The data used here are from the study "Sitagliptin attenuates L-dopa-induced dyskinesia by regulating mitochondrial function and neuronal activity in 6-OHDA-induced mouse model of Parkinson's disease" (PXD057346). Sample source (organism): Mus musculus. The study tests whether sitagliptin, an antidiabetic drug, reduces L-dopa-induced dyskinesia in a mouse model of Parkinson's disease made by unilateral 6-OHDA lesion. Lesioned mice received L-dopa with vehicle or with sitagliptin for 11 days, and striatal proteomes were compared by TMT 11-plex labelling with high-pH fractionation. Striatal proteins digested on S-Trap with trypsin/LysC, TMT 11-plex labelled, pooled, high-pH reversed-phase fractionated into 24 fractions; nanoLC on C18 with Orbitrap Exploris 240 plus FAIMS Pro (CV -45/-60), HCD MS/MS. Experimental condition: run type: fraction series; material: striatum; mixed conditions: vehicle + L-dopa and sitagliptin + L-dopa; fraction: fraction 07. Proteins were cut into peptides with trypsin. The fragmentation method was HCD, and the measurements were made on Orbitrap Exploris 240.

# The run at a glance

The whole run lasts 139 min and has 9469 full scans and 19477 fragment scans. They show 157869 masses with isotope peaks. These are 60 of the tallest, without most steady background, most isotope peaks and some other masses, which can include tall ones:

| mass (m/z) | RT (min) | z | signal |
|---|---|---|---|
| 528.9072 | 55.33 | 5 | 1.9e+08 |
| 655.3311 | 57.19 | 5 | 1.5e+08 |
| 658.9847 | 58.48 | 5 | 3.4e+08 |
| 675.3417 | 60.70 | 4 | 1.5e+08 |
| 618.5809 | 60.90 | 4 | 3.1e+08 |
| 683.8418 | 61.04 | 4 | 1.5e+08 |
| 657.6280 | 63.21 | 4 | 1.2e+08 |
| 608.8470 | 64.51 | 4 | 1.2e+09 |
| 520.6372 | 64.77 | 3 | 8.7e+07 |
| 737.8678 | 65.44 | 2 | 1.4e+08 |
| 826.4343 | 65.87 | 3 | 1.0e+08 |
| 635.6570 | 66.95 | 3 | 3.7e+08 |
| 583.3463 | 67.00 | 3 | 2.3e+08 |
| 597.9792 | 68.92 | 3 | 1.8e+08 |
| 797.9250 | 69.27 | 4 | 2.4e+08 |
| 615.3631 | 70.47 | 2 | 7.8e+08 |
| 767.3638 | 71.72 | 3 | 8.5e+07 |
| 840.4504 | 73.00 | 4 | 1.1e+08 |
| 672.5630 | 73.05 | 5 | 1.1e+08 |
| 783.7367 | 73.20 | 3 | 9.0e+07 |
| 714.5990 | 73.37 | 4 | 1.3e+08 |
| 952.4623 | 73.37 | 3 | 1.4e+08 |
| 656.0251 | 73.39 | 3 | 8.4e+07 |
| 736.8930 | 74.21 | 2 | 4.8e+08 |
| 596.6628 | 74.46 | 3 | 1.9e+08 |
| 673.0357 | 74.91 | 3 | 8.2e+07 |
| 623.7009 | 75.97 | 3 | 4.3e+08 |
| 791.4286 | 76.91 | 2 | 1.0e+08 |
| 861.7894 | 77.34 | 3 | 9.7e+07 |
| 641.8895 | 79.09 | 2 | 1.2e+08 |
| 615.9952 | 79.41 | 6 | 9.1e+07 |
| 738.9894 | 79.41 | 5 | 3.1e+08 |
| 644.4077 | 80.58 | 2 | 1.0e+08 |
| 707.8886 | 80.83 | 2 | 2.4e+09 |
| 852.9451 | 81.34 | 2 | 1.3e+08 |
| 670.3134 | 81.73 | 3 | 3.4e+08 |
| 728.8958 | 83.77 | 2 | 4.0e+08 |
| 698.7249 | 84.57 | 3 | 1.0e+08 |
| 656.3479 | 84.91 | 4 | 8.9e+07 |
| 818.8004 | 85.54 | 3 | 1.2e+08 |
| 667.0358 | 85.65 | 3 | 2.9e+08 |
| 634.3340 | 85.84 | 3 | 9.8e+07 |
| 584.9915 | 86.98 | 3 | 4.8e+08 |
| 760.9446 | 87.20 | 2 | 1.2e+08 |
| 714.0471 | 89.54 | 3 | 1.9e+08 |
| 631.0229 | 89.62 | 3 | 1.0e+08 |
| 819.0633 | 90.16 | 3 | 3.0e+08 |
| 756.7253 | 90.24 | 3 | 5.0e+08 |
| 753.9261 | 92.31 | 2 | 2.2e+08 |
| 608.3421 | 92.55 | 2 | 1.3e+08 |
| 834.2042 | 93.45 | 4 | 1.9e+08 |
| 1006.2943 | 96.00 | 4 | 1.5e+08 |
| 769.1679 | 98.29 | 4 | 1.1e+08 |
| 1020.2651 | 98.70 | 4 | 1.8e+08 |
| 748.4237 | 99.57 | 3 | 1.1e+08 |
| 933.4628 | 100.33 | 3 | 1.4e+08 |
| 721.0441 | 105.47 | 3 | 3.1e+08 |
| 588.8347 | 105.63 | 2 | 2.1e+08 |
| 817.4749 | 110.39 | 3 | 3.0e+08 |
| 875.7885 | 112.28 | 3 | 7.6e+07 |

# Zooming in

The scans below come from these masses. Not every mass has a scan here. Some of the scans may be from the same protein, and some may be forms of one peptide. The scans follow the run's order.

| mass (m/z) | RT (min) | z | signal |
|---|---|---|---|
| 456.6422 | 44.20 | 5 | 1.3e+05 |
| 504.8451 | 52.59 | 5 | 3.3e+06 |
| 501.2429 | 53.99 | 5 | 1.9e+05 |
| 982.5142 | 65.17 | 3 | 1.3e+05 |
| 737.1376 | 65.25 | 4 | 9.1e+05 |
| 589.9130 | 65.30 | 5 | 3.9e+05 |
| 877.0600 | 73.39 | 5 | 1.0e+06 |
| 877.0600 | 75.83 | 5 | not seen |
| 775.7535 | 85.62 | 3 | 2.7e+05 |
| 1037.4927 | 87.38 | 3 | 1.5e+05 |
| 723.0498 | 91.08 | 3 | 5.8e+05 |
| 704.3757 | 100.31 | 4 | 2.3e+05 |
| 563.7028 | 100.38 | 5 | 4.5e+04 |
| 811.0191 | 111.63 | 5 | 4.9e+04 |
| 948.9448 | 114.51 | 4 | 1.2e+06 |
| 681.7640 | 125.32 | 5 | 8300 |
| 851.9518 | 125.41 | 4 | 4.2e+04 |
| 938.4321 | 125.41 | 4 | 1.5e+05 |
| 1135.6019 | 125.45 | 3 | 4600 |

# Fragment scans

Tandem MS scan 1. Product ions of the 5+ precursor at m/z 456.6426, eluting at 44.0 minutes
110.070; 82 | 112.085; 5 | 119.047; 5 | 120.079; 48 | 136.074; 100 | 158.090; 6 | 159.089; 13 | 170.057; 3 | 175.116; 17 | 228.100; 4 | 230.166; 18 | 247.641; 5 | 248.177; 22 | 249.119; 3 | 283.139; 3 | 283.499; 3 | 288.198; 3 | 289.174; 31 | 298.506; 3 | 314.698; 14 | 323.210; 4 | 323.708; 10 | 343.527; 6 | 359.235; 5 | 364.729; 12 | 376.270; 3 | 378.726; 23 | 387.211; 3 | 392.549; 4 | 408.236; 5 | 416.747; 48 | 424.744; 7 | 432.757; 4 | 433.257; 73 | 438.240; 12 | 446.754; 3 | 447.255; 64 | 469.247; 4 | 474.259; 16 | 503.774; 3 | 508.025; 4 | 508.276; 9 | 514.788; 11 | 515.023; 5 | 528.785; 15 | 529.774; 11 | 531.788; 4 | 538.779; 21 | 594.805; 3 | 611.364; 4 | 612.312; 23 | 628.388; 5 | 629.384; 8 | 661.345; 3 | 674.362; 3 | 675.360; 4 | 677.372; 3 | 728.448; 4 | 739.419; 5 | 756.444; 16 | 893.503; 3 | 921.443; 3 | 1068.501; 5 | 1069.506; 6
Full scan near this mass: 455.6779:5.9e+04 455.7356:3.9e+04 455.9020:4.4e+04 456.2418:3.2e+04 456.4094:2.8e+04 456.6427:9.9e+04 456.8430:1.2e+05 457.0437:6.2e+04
Possible sequences:
#1 (+229.16)-RIEQHYFEDWGK(+229.16)GR (almost certain)
Source protein: Metaxin-2 (Mtx2, O88441)
Fragment assignments: 110.070 (imm(H)), 112.085 (imm(R-17)), 120.079 (imm(F)), 136.074 (imm(Y)), 158.090 (y1-17), 159.089 (imm(W)), 175.116 (y1), 230.166 (cleaved tag), 298.506 (b5^3), 314.698 (b3^2), 323.708 (y4^2), 378.726 (b4^2), 408.236 (y5-17^2), 416.747 (y5^2), 447.255 (b5^2), 474.259 (y6^2), 528.785 (b6^2), 529.774 (y7-18^2), 538.779 (y7^2), 611.364 (b3-17), 612.312 (y8^2), 628.388 (b3), 629.384 (y4-17), 728.448 (a4), 739.419 (b4-17), 756.444 (b4), 893.503 (b5)

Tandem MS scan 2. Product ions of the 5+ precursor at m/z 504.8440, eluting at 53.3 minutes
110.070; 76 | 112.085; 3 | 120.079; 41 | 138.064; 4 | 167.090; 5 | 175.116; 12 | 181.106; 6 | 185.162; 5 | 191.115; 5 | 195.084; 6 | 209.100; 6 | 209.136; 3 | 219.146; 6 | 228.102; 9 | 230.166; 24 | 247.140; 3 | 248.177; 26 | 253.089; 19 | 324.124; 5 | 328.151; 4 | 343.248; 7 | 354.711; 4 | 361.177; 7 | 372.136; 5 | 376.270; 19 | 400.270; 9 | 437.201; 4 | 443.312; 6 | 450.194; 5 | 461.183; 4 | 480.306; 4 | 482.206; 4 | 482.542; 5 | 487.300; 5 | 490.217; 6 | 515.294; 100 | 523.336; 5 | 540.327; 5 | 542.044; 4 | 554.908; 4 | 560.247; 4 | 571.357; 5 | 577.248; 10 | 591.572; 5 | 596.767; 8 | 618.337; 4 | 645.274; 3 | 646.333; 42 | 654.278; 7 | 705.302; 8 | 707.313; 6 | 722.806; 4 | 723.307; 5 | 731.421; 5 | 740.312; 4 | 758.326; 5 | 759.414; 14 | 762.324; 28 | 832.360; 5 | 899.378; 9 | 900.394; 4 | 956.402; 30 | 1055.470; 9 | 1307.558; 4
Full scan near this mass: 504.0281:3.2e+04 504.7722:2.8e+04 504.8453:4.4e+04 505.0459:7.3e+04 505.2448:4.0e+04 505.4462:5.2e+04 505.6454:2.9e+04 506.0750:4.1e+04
Possible sequences:
#1 (+229.16)-GLDMLVFAHDHVGHGQSEGER (almost certain)
Source protein: Monoglyceride lipase (Mgll, O35678)
Fragment assignments: 110.070 (imm(H)), 112.085 (imm(R-17)), 120.079 (imm(F)), 167.090 (internal GH-28), 175.116 (y1), 181.106 (internal AH-28), 195.084 (internal GH), 209.100 (internal AH), 219.146 (internal VF-28), 230.166 (cleaved tag), 247.140 (internal VF), 253.089 (internal HD), 324.124 (internal AHD), 361.177 (y3), 400.270 (b2), 450.194 (y8^2), 461.183 (internal AHDH), 482.206 (y13^3), 482.542 (y13^3 M+1), 487.300 (a3), 490.217 (y4), 515.294 (b3), 554.908 (y15^3), 577.248 (y5), 596.767 (y11^2), 618.337 (a4), 645.274 (y12-18^2), 646.333 (b4), 654.278 (y12^2), 705.302 (y6), 722.806 (y13^2), 723.307 (y13^2 M+1), 731.421 (a5), 758.326 (y14^2), 759.414 (b5), 762.324 (y7), 899.378 (y8), 956.402 (y9), 1055.470 (y10), 1307.558 (y12)

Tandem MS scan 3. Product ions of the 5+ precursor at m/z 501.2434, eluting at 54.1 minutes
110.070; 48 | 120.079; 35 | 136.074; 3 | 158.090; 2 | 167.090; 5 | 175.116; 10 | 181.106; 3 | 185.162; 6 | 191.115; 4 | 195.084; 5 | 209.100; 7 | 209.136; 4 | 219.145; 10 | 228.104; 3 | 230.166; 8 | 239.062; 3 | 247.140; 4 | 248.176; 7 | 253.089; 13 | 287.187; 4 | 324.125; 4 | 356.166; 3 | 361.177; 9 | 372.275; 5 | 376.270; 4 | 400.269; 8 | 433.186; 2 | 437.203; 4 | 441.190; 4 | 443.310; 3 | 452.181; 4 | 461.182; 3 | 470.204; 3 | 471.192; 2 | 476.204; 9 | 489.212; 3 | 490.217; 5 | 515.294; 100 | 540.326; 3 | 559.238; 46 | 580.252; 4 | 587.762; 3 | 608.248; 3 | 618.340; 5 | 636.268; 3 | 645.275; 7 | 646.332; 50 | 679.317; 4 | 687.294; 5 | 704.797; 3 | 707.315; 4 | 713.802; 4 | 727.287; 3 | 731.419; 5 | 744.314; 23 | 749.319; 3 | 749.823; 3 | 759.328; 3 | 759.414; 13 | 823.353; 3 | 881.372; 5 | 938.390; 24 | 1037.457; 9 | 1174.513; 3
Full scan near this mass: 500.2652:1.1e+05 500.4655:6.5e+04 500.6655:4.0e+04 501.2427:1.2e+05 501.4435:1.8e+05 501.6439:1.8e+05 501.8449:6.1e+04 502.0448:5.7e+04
Relative to scan 2, this peptide measures about 18.00 Da lighter. Recurring here: scan 2's b2, b3, b4, b5, y1, y3 and y4. Moved by the same mass, divided by the ion's charge: scan 2's y5 to 559.238, y6 to 687.294, y7 to 744.314, y8 to 881.372, y8^2 to 441.190.
Possible sequences:
#1 (+229.16)-GLDMLVFAHDHVGHGQS(-18.01)EGER (highly likely)
Source protein: Monoglyceride lipase (Mgll, O35678)
Fragment assignments: 110.070 (imm(H)), 120.079 (imm(F)), 158.090 (y1-17), 167.090 (internal GH-28), 175.116 (y1), 181.106 (internal AH-28), 195.084 (internal GH), 209.100 (internal AH), 219.145 (internal VF-28), 230.166 (cleaved tag), 247.140 (internal VF), 253.089 (internal HD), 287.187 (b1), 324.125 (internal AHD), 356.166 (internal FAH), 361.177 (y3), 372.275 (a2), 400.269 (b2), 441.190 (y8^2), 461.182 (y9-17^2), 471.192 (internal FAHD), 476.204 (y13^3), 489.212 (internal HDHV), 490.217 (y4), 515.294 (b3), 559.238 (y5), 587.762 (y11^2), 618.340 (a4), 636.268 (y12-18^2), 645.275 (y12^2), 646.332 (b4), 687.294 (y6), 704.797 (y13-18^2), 713.802 (y13^2), 727.287 (y7-17), 731.419 (a5), 744.314 (y7), 749.319 (y14^2), 749.823 (y14^2 M+1), 759.414 (b5), 881.372 (y8), 938.390 (y9), 1037.457 (y10), 1174.513 (y11)

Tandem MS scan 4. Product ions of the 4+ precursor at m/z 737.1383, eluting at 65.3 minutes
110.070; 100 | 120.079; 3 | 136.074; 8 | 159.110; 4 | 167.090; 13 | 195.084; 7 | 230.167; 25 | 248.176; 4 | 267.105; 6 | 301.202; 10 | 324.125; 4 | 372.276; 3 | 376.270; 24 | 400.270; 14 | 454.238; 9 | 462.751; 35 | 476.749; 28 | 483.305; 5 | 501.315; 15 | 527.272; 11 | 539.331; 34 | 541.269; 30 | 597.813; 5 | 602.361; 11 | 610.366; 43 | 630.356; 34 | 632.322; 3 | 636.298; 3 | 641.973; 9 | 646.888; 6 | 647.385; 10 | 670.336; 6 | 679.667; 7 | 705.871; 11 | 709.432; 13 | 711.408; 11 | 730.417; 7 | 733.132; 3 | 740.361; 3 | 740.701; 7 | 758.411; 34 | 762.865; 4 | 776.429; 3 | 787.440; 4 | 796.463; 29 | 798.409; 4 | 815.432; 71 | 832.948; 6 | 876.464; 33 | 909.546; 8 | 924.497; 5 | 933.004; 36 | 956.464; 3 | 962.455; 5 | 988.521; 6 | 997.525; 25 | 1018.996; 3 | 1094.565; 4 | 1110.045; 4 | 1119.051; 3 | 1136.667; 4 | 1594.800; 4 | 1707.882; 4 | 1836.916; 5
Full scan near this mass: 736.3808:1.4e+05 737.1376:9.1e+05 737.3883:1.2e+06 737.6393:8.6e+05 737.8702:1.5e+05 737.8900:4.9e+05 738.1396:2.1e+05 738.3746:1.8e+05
Possible sequences:
#1 (+229.16)-AVTEQGHELSNEERNLLSVAYK(+229.16) (almost certain)
Source protein: 14-3-3 protein beta/alpha (Ywhab, Q9CQV8)
Fragment assignments: 110.070 (imm(H)), 136.074 (imm(Y)), 167.090 (internal GH-28), 195.084 (internal GH), 230.167 (cleaved tag), 267.105 (internal HE), 301.202 (b1), 324.125 (internal GHE), 372.276 (a2), 376.270 (y1), 400.270 (b2), 476.749 (b7^2), 483.305 (b3-18), 501.315 (b3), 539.331 (y2), 541.269 (b8^2), 597.813 (b9^2), 602.361 (a4), 610.366 (y3), 630.356 (b4), 632.322 (b10-18^2), 641.973 (b15^3), 646.888 (y9^2), 679.667 (b16^3), 709.432 (y4), 711.408 (y10^2), 730.417 (a5), 758.411 (b5), 762.865 (b12^2), 787.440 (a6), 796.463 (y5), 798.409 (b6-17), 815.432 (b6), 832.948 (y12^2), 876.464 (y13^2), 909.546 (y6), 924.497 (y14-17^2), 933.004 (y14^2), 962.455 (b15^2), 988.521 (y15-18^2), 997.525 (y15^2), 1018.996 (b16^2), 1094.565 (y17^2), 1110.045 (b18-18^2), 1119.051 (b18^2), 1136.667 (y8)

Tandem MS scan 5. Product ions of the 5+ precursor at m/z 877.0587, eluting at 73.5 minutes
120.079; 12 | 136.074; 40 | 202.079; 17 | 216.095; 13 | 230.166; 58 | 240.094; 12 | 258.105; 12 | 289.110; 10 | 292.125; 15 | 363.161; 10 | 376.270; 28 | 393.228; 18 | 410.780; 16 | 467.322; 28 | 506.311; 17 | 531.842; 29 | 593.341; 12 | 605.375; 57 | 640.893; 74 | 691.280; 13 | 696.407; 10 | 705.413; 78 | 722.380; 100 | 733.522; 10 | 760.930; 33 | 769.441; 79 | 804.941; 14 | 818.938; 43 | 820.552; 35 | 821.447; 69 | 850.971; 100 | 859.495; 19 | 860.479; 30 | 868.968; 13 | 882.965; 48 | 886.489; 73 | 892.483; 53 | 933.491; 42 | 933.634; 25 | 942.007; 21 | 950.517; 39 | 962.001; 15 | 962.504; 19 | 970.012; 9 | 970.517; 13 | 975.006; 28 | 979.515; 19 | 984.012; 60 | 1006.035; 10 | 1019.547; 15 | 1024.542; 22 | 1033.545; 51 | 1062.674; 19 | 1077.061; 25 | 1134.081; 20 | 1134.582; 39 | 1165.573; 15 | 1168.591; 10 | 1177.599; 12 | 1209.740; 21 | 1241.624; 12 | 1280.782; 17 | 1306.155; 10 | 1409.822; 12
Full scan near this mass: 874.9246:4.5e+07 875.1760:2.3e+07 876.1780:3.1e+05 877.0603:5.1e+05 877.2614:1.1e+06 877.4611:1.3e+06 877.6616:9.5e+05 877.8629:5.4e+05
Possible sequences:
#1 (+229.16)-YLSEVASGENK(+229.16)QTTVSNSQQAYQEAFEISK(+229.16)K(+229.16) (almost certain)
Source protein: 14-3-3 protein beta/alpha (Ywhab, Q9CQV8)
Fragment assignments: 120.079 (imm(F)), 136.074 (imm(Y)), 202.079 (internal SN), 216.095 (internal SQ), 230.166 (cleaved tag), 240.094 (internal QE-18), 258.105 (internal QE), 289.110 (internal SNS), 292.125 (internal YQ), 363.161 (internal QAY), 376.270 (y1), 393.228 (b1), 410.780 (y3^2), 467.322 (y4^2), 506.311 (b2), 531.842 (y5^2), 593.341 (b3), 605.375 (y6^2), 640.893 (y7^2), 696.407 (y8-18^2), 705.413 (y8^2), 722.380 (b4), 733.522 (y2), 760.930 (y9-17^2), 769.441 (y9^2), 818.938 (b11^2), 820.552 (y3), 821.447 (b5), 850.971 (y10^2), 882.965 (b12^2), 886.489 (y11^2), 892.483 (b6), 933.491 (b13^2), 933.634 (y4), 942.007 (y12-17^2), 950.517 (y12^2), 975.006 (b14-18^2), 979.515 (b7), 984.012 (b14^2), 1006.035 (y13-17^2), 1024.542 (b15-18^2), 1033.545 (b15^2), 1062.674 (y5), 1077.061 (b16^2), 1134.081 (b17^2), 1134.582 (b17^2 M+1), 1165.573 (b9), 1168.591 (b18-18^2), 1177.599 (b18^2), 1209.740 (y6), 1241.624 (b19^2), 1280.782 (y7), 1409.822 (y8)

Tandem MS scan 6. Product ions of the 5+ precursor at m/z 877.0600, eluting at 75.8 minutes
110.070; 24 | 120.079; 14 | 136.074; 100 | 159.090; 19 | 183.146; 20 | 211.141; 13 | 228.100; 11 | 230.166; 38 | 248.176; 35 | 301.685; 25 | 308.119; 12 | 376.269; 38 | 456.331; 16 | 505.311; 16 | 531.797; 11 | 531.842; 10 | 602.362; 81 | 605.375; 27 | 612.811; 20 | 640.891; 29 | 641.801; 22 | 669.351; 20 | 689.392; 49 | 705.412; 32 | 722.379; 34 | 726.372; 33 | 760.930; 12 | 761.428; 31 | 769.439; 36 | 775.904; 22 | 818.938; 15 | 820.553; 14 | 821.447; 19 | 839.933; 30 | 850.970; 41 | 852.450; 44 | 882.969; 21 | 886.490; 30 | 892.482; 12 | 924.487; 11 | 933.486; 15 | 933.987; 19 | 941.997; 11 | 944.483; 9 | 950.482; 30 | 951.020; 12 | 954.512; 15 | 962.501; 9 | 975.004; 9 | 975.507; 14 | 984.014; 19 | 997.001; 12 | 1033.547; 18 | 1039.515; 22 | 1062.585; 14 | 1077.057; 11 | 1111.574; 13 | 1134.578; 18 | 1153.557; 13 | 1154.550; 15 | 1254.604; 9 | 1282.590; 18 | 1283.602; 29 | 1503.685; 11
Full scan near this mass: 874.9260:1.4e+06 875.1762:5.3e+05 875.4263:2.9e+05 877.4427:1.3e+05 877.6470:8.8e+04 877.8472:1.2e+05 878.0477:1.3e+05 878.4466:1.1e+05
Same precursor as scan 5, but 2 min later. The peaks in common include that scan's y3, y5^2, y6^2, y7^2, y8^2, y9^2, y10^2 and y11^2.
Possible sequences:
#1 (+229.16)-YLSEVASGENK(+229.16)QTTVSNSQQAYQEAFEISK(+229.16)K(+229.16) (almost certain)
Source protein: 14-3-3 protein beta/alpha (Ywhab, Q9CQV8)
Fragment assignments: 120.079 (imm(F)), 136.074 (imm(Y)), 230.166 (cleaved tag), 376.269 (y1), 531.842 (y5^2), 605.375 (y6^2), 640.891 (y7^2), 705.412 (y8^2), 722.379 (b4), 760.930 (y9-17^2), 769.439 (y9^2), 818.938 (b11^2), 820.553 (y3), 821.447 (b5), 850.970 (y10^2), 882.969 (b12^2), 886.490 (y11^2), 892.482 (b6), 924.487 (b13-18^2), 933.486 (b13^2), 933.987 (b13^2 M+1), 941.997 (y12-17^2), 975.004 (b14-18^2), 975.507 (b14-17^2), 984.014 (b14^2), 1033.547 (b15^2), 1077.057 (b16^2)

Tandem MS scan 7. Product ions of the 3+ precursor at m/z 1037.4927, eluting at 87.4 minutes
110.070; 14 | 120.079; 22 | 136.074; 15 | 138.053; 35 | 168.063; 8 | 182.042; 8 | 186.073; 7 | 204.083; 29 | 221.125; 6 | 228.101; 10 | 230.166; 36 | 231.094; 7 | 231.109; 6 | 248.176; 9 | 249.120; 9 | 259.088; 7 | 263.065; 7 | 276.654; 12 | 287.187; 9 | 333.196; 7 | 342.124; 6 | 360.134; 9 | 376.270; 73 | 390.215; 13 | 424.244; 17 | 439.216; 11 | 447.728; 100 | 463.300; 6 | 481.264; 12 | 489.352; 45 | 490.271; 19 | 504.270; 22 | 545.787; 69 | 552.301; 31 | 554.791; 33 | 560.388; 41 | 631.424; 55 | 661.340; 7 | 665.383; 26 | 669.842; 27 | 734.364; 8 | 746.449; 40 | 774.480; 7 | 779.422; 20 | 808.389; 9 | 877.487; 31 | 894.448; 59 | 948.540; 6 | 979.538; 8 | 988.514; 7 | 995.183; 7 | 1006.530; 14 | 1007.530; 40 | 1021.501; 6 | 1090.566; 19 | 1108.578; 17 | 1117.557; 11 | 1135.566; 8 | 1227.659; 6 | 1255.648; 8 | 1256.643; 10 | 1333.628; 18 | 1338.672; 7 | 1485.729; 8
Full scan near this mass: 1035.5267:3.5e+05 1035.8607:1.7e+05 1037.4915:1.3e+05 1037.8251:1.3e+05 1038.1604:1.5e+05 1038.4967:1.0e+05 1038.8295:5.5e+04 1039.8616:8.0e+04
Possible sequences:
#1 (+229.16)-GHGALNDLTFTEEVDM(+15.99)EEMDAALK(+229.16) (almost certain)
Source protein: Inter-alpha-trypsin inhibitor heavy chain H3 (Itih3, Q61704)
Fragment assignments: 110.070 (imm(H)), 120.079 (imm(F)), 221.125 (internal TF-28), 230.166 (cleaved tag), 231.094 (internal TE), 231.109 (internal TF-18), 249.120 (internal TF), 259.088 (internal EE), 263.065 (internal DM(+15.99)), 276.654 (b4^2), 287.187 (b1), 333.196 (b5^2), 342.124 (internal TEE-18), 360.134 (internal TEE), 376.270 (y1), 390.215 (b6^2), 424.244 (b2), 439.216 (b7-17^2), 447.728 (b7^2), 481.264 (b3), 489.352 (y2), 504.270 (b8^2), 545.787 (b9-18^2), 552.301 (b4), 554.791 (b9^2), 560.388 (y3), 631.424 (y4), 665.383 (b5), 669.842 (b11-18^2), 734.364 (b12-18^2), 746.449 (y5), 779.422 (b6), 877.487 (y6), 894.448 (b7), 979.538 (a8), 988.514 (y7-18), 1006.530 (y7), 1007.530 (b8), 1090.566 (b9-18), 1108.578 (b9), 1117.557 (y8-18), 1135.566 (y8), 1255.648 (b10), 1256.643 (b10 M+1), 1333.628 (y10-64), 1338.672 (b11-18), 1485.729 (b12)

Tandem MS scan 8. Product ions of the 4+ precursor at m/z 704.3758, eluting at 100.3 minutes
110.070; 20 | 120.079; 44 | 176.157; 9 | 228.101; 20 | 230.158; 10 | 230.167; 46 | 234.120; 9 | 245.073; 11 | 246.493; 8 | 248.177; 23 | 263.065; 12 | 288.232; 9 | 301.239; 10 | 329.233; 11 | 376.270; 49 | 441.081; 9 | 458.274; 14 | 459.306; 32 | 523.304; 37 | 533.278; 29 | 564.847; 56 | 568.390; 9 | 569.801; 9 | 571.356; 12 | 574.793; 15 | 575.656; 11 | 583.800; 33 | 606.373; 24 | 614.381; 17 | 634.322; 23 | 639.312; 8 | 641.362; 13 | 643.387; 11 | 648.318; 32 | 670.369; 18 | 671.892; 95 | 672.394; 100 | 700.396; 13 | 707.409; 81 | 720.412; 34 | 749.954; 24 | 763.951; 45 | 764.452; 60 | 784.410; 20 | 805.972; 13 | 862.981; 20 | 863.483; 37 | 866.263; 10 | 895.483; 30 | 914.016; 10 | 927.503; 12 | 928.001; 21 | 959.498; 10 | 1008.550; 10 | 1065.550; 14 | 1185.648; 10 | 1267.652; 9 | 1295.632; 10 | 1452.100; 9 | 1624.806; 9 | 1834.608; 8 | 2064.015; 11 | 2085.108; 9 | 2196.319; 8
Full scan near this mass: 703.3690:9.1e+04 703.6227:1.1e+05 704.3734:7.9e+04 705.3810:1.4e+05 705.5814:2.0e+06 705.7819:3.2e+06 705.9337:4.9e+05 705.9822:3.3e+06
Possible sequences:
#1 (+229.16)-VELEAK(+229.16)VDALM(+15.99)DEINFM(+15.99)K(+229.16) (almost certain)
Source protein: Keratin, type II cytoskeletal 5 (KRT5, P13647, Homo sapiens) (or a close relative), a common contaminant
Fragment assignments: 120.079 (imm(F)), 230.167 (cleaved tag), 301.239 (a1), 329.233 (b1), 376.270 (y1), 458.274 (b2), 459.306 (y2-64), 523.304 (y2), 564.847 (b6^2), 571.356 (b3), 606.373 (y3-64), 614.381 (b7^2), 643.387 (internal AK(+229.16)VD), 670.369 (y3), 671.892 (b8^2), 672.394 (b8^2 M+1), 700.396 (b4), 707.409 (b9^2), 720.412 (y4-64), 763.951 (b10^2), 764.452 (b10^2 M+1), 784.410 (y4), 959.498 (b13^2)

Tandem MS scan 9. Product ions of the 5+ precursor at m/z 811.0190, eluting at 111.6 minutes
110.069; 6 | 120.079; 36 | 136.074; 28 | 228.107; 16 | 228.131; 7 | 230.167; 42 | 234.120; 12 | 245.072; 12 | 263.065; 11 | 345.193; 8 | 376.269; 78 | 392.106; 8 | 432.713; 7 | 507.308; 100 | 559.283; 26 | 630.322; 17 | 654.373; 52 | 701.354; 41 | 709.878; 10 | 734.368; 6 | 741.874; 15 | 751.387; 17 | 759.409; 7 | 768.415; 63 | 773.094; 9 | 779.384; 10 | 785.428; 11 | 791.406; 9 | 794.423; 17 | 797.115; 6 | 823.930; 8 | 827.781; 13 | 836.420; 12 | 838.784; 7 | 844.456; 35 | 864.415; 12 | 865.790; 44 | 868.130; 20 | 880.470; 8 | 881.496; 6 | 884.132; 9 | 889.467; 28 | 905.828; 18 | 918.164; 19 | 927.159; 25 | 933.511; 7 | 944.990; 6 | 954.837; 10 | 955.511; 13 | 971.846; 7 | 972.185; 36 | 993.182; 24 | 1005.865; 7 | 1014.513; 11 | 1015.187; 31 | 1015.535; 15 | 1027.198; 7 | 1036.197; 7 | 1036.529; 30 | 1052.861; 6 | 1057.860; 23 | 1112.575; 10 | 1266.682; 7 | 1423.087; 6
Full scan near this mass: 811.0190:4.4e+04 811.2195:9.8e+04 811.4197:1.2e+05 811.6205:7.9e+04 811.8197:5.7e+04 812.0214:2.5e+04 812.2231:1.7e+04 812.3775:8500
Possible sequences:
#1 (+229.16)-DVDAAYM(+15.99)NK(+229.16)VELEAK(+229.16)VDALM(+15.99)DEINFMK(+229.16) (almost certain)
Source protein: Keratin, type II cytoskeletal 5 (KRT5, P13647, Homo sapiens) (or a close relative), a common contaminant
Fragment assignments: 120.079 (imm(F)), 136.074 (imm(Y)), 228.131 (internal IN), 230.167 (cleaved tag), 245.072 (internal DE), 263.065 (internal M(+15.99)D), 345.193 (b1), 376.269 (y1), 392.106 (internal M(+15.99)DE), 507.308 (y2), 559.283 (b3), 630.322 (b4), 654.373 (y3), 701.354 (b5), 741.874 (b9^2), 751.387 (y4-17), 768.415 (y4), 791.406 (b10^2), 794.423 (b15^3), 836.420 (a6), 864.415 (b6), 865.790 (b17^3), 881.496 (y5), 889.467 (b18^3), 927.159 (b19^3), 1014.513 (b21^3)

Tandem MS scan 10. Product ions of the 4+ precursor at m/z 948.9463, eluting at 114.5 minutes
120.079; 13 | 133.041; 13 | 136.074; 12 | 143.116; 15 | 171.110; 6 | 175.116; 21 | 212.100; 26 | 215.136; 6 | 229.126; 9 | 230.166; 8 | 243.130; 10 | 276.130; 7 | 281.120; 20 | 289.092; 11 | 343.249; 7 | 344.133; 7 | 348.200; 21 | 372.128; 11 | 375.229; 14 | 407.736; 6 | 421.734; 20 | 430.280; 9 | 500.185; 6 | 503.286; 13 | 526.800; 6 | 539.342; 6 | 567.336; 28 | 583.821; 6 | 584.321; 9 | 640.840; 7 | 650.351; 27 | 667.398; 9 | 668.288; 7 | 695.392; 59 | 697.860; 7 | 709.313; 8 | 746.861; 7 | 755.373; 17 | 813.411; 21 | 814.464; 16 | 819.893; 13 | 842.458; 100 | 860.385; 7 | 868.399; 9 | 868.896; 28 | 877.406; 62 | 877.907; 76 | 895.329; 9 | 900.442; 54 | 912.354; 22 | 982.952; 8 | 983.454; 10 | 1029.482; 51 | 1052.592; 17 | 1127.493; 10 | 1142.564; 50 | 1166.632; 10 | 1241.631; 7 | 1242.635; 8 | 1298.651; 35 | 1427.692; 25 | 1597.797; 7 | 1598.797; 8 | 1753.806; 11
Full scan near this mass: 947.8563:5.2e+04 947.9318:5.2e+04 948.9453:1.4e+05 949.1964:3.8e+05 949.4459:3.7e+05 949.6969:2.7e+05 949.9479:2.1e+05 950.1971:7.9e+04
Possible sequences:
#1 (+229.16)-ISHQFPLNNNDEDPNC(+57.02)AGIEGVLESYFQSLR (almost certain)
Source protein: Copine-9 (Cpne9, Q1RLL3)
Fragment assignments: 120.079 (imm(F)), 133.041 (imm(C(cam))), 136.074 (imm(Y)), 143.116 (internal GI-28), 171.110 (internal GI), 175.116 (y1), 212.100 (internal PN), 215.136 (internal IE-28), 230.166 (cleaved tag), 243.130 (internal IE), 276.130 (internal QF), 289.092 (internal C(+57.02)AG), 343.249 (b1), 348.200 (b4^2), 372.128 (internal PNC(+57.02)), 375.229 (y3), 421.734 (b5^2), 430.280 (b2), 500.185 (internal PNC(+57.02)AG), 503.286 (y4), 526.800 (b7^2), 539.342 (a3), 567.336 (b3), 583.821 (b8^2), 640.840 (b9^2), 650.351 (y5), 667.398 (a4), 668.288 (internal PLNNND), 695.392 (b4), 697.860 (b10^2), 746.861 (b11-17^2), 755.373 (b11^2), 813.411 (y6), 814.464 (a5), 819.893 (b12^2), 842.458 (b5), 868.399 (b13-18^2), 868.896 (b13-17^2), 877.406 (b13^2), 877.907 (b13^2 M+1), 900.442 (y7), 982.952 (b15^2), 983.454 (b15^2 M+1), 1029.482 (y8), 1052.592 (b7), 1142.564 (y9), 1166.632 (b8), 1241.631 (y10), 1242.635 (y10 M+1), 1298.651 (y11), 1427.692 (y12), 1597.797 (y14), 1598.797 (y14 M+1), 1753.806 (b13)

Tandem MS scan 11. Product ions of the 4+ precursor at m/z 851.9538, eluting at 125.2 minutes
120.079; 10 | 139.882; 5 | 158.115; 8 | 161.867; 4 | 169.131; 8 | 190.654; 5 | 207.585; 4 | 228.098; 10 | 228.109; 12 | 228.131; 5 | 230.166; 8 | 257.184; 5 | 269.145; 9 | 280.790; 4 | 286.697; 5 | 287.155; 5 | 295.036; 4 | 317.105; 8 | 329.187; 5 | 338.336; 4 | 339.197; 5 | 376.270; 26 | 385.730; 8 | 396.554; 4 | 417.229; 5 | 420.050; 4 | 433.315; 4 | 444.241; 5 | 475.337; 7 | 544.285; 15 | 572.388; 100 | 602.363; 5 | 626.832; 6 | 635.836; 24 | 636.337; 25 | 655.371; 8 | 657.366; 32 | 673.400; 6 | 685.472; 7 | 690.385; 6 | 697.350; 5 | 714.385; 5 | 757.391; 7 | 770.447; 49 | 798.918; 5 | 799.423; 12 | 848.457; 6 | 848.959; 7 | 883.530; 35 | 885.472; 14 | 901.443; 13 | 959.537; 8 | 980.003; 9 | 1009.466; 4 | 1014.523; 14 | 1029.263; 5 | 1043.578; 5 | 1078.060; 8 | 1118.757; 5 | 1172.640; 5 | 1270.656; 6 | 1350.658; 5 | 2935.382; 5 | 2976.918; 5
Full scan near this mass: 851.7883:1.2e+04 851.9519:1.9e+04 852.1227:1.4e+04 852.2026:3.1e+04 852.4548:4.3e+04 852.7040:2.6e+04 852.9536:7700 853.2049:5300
Possible sequences:
#1 (+229.16)-GEQILLSDNAASLAVQAFLQM(+15.99)C(+57.02)NLPVK(+229.16) (highly likely)
Source protein: Metaxin-2 (Mtx2, O88441)
Fragment assignments: 120.079 (imm(F)), 228.131 (internal VQ), 230.166 (cleaved tag), 286.697 (y3^2), 317.105 (internal SDN), 376.270 (y1), 475.337 (y2), 544.285 (b3), 572.388 (y3), 657.366 (b4), 685.472 (y4), 770.447 (b5), 883.530 (b6), 959.537 (y6), 1270.656 (b10)

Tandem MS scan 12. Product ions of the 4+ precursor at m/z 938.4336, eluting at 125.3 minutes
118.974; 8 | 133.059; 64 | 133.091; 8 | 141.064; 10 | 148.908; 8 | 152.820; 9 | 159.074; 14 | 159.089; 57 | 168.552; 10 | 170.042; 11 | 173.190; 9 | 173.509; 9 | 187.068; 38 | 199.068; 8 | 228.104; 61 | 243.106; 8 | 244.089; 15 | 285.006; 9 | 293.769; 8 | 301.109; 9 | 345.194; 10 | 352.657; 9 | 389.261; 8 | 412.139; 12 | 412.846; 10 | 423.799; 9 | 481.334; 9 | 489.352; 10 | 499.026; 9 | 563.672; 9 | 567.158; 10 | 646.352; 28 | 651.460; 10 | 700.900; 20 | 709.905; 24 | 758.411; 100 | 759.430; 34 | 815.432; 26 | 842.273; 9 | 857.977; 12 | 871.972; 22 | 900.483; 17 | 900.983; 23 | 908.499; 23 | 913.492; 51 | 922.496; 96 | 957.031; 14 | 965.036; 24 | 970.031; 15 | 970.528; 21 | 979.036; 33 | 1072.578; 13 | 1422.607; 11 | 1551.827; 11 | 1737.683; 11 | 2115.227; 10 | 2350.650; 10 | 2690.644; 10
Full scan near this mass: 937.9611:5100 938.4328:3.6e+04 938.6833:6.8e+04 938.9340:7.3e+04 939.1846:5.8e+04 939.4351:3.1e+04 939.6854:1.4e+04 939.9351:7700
Possible sequences:
#1 (+229.16)-DSTLIMQLLRDNLTLWTSENQGDEGDAGEGEN (highly likely)
Source protein: 14-3-3 protein beta/alpha (Ywhab, Q9CQV8)
Fragment assignments: 133.059 (y1), 159.074 (internal EG-28), 159.089 (imm(W)), 187.068 (internal EG), 243.106 (internal NQ), 244.089 (y2-18), 301.109 (y3-18), 345.194 (b1), 646.352 (b4), 700.900 (b10^2), 758.411 (b11^2), 759.430 (b5), 815.432 (b12^2), 871.972 (b13^2), 913.492 (b14-18^2), 922.496 (b14^2), 970.031 (b15-18^2), 970.528 (b15-17^2), 979.036 (b15^2), 1422.607 (y26-17^2)

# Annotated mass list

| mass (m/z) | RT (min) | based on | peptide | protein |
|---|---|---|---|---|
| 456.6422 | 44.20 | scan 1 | (+229.16)-RIEQHYFEDWGK(+229.16)GR | Mtx2 |
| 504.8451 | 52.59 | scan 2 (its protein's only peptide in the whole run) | (+229.16)-GLDMLVFAHDHVGHGQSEGER | Mgll (rests on one peptide) |
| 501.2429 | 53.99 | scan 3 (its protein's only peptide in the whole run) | (+229.16)-GLDMLVFAHDHVGHGQS(-18.01)EGER | Mgll (rests on one peptide) |
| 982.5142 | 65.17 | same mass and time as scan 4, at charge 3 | (+229.16)-AVTEQGHELSNEERNLLSVAYK(+229.16) | Ywhab |
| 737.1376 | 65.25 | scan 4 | (+229.16)-AVTEQGHELSNEERNLLSVAYK(+229.16) | Ywhab |
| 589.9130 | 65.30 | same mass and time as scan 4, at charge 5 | (+229.16)-AVTEQGHELSNEERNLLSVAYK(+229.16) | Ywhab |
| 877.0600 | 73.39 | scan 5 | (+229.16)-YLSEVASGENK(+229.16)QTTVSNSQQAYQEAFEISK(+229.16)K(+229.16) | Ywhab |
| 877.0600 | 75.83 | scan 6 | (+229.16)-YLSEVASGENK(+229.16)QTTVSNSQQAYQEAFEISK(+229.16)K(+229.16) | Ywhab |
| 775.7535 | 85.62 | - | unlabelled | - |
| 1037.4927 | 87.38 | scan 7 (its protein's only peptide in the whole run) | (+229.16)-GHGALNDLTFTEEVDM(+15.99)EEMDAALK(+229.16) | Itih3 (rests on one peptide) |
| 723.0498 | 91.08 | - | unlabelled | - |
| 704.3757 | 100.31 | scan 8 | (+229.16)-VELEAK(+229.16)VDALM(+15.99)DEINFM(+15.99)K(+229.16) | KRT5 of Homo sapiens (or a close relative), a contaminant |
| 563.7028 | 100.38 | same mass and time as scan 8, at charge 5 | (+229.16)-VELEAK(+229.16)VDALM(+15.99)DEINFM(+15.99)K(+229.16) | KRT5 of Homo sapiens (or a close relative), a contaminant |
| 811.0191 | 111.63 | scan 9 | (+229.16)-DVDAAYM(+15.99)NK(+229.16)VELEAK(+229.16)VDALM(+15.99)DEINFMK(+229.16) | KRT5 of Homo sapiens (or a close relative), a contaminant |
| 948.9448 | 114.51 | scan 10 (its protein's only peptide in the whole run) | (+229.16)-ISHQFPLNNNDEDPNC(+57.02)AGIEGVLESYFQSLR | Cpne9 (rests on one peptide) |
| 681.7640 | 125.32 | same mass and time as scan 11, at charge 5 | (+229.16)-GEQILLSDNAASLAVQAFLQM(+15.99)C(+57.02)NLPVK(+229.16) | Mtx2 |
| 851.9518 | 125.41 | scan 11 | (+229.16)-GEQILLSDNAASLAVQAFLQM(+15.99)C(+57.02)NLPVK(+229.16) | Mtx2 |
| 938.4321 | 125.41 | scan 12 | (+229.16)-DSTLIMQLLRDNLTLWTSENQGDEGDAGEGEN | Ywhab |
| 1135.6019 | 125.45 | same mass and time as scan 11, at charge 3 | (+229.16)-GEQILLSDNAASLAVQAFLQM(+15.99)C(+57.02)NLPVK(+229.16) | Mtx2 |

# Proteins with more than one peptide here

- Scans 1 and 11: 2 peptides of Metaxin-2 (Mtx2, O88441). These scans cover residues 30-56 and 248-261 of its 263 residues.
- Scans 4, 5, 6 and 12: 3 peptides of 14-3-3 protein beta/alpha (Ywhab, Q9CQV8). These scans cover residues 30-51, 130-160 and 215-246 of its 246 residues.
- Scans 8 and 9: 2 peptides of Keratin, type II cytoskeletal 5 (KRT5, P13647, Homo sapiens), a common contaminant. These scans cover residues 278-304 of its 590 residues.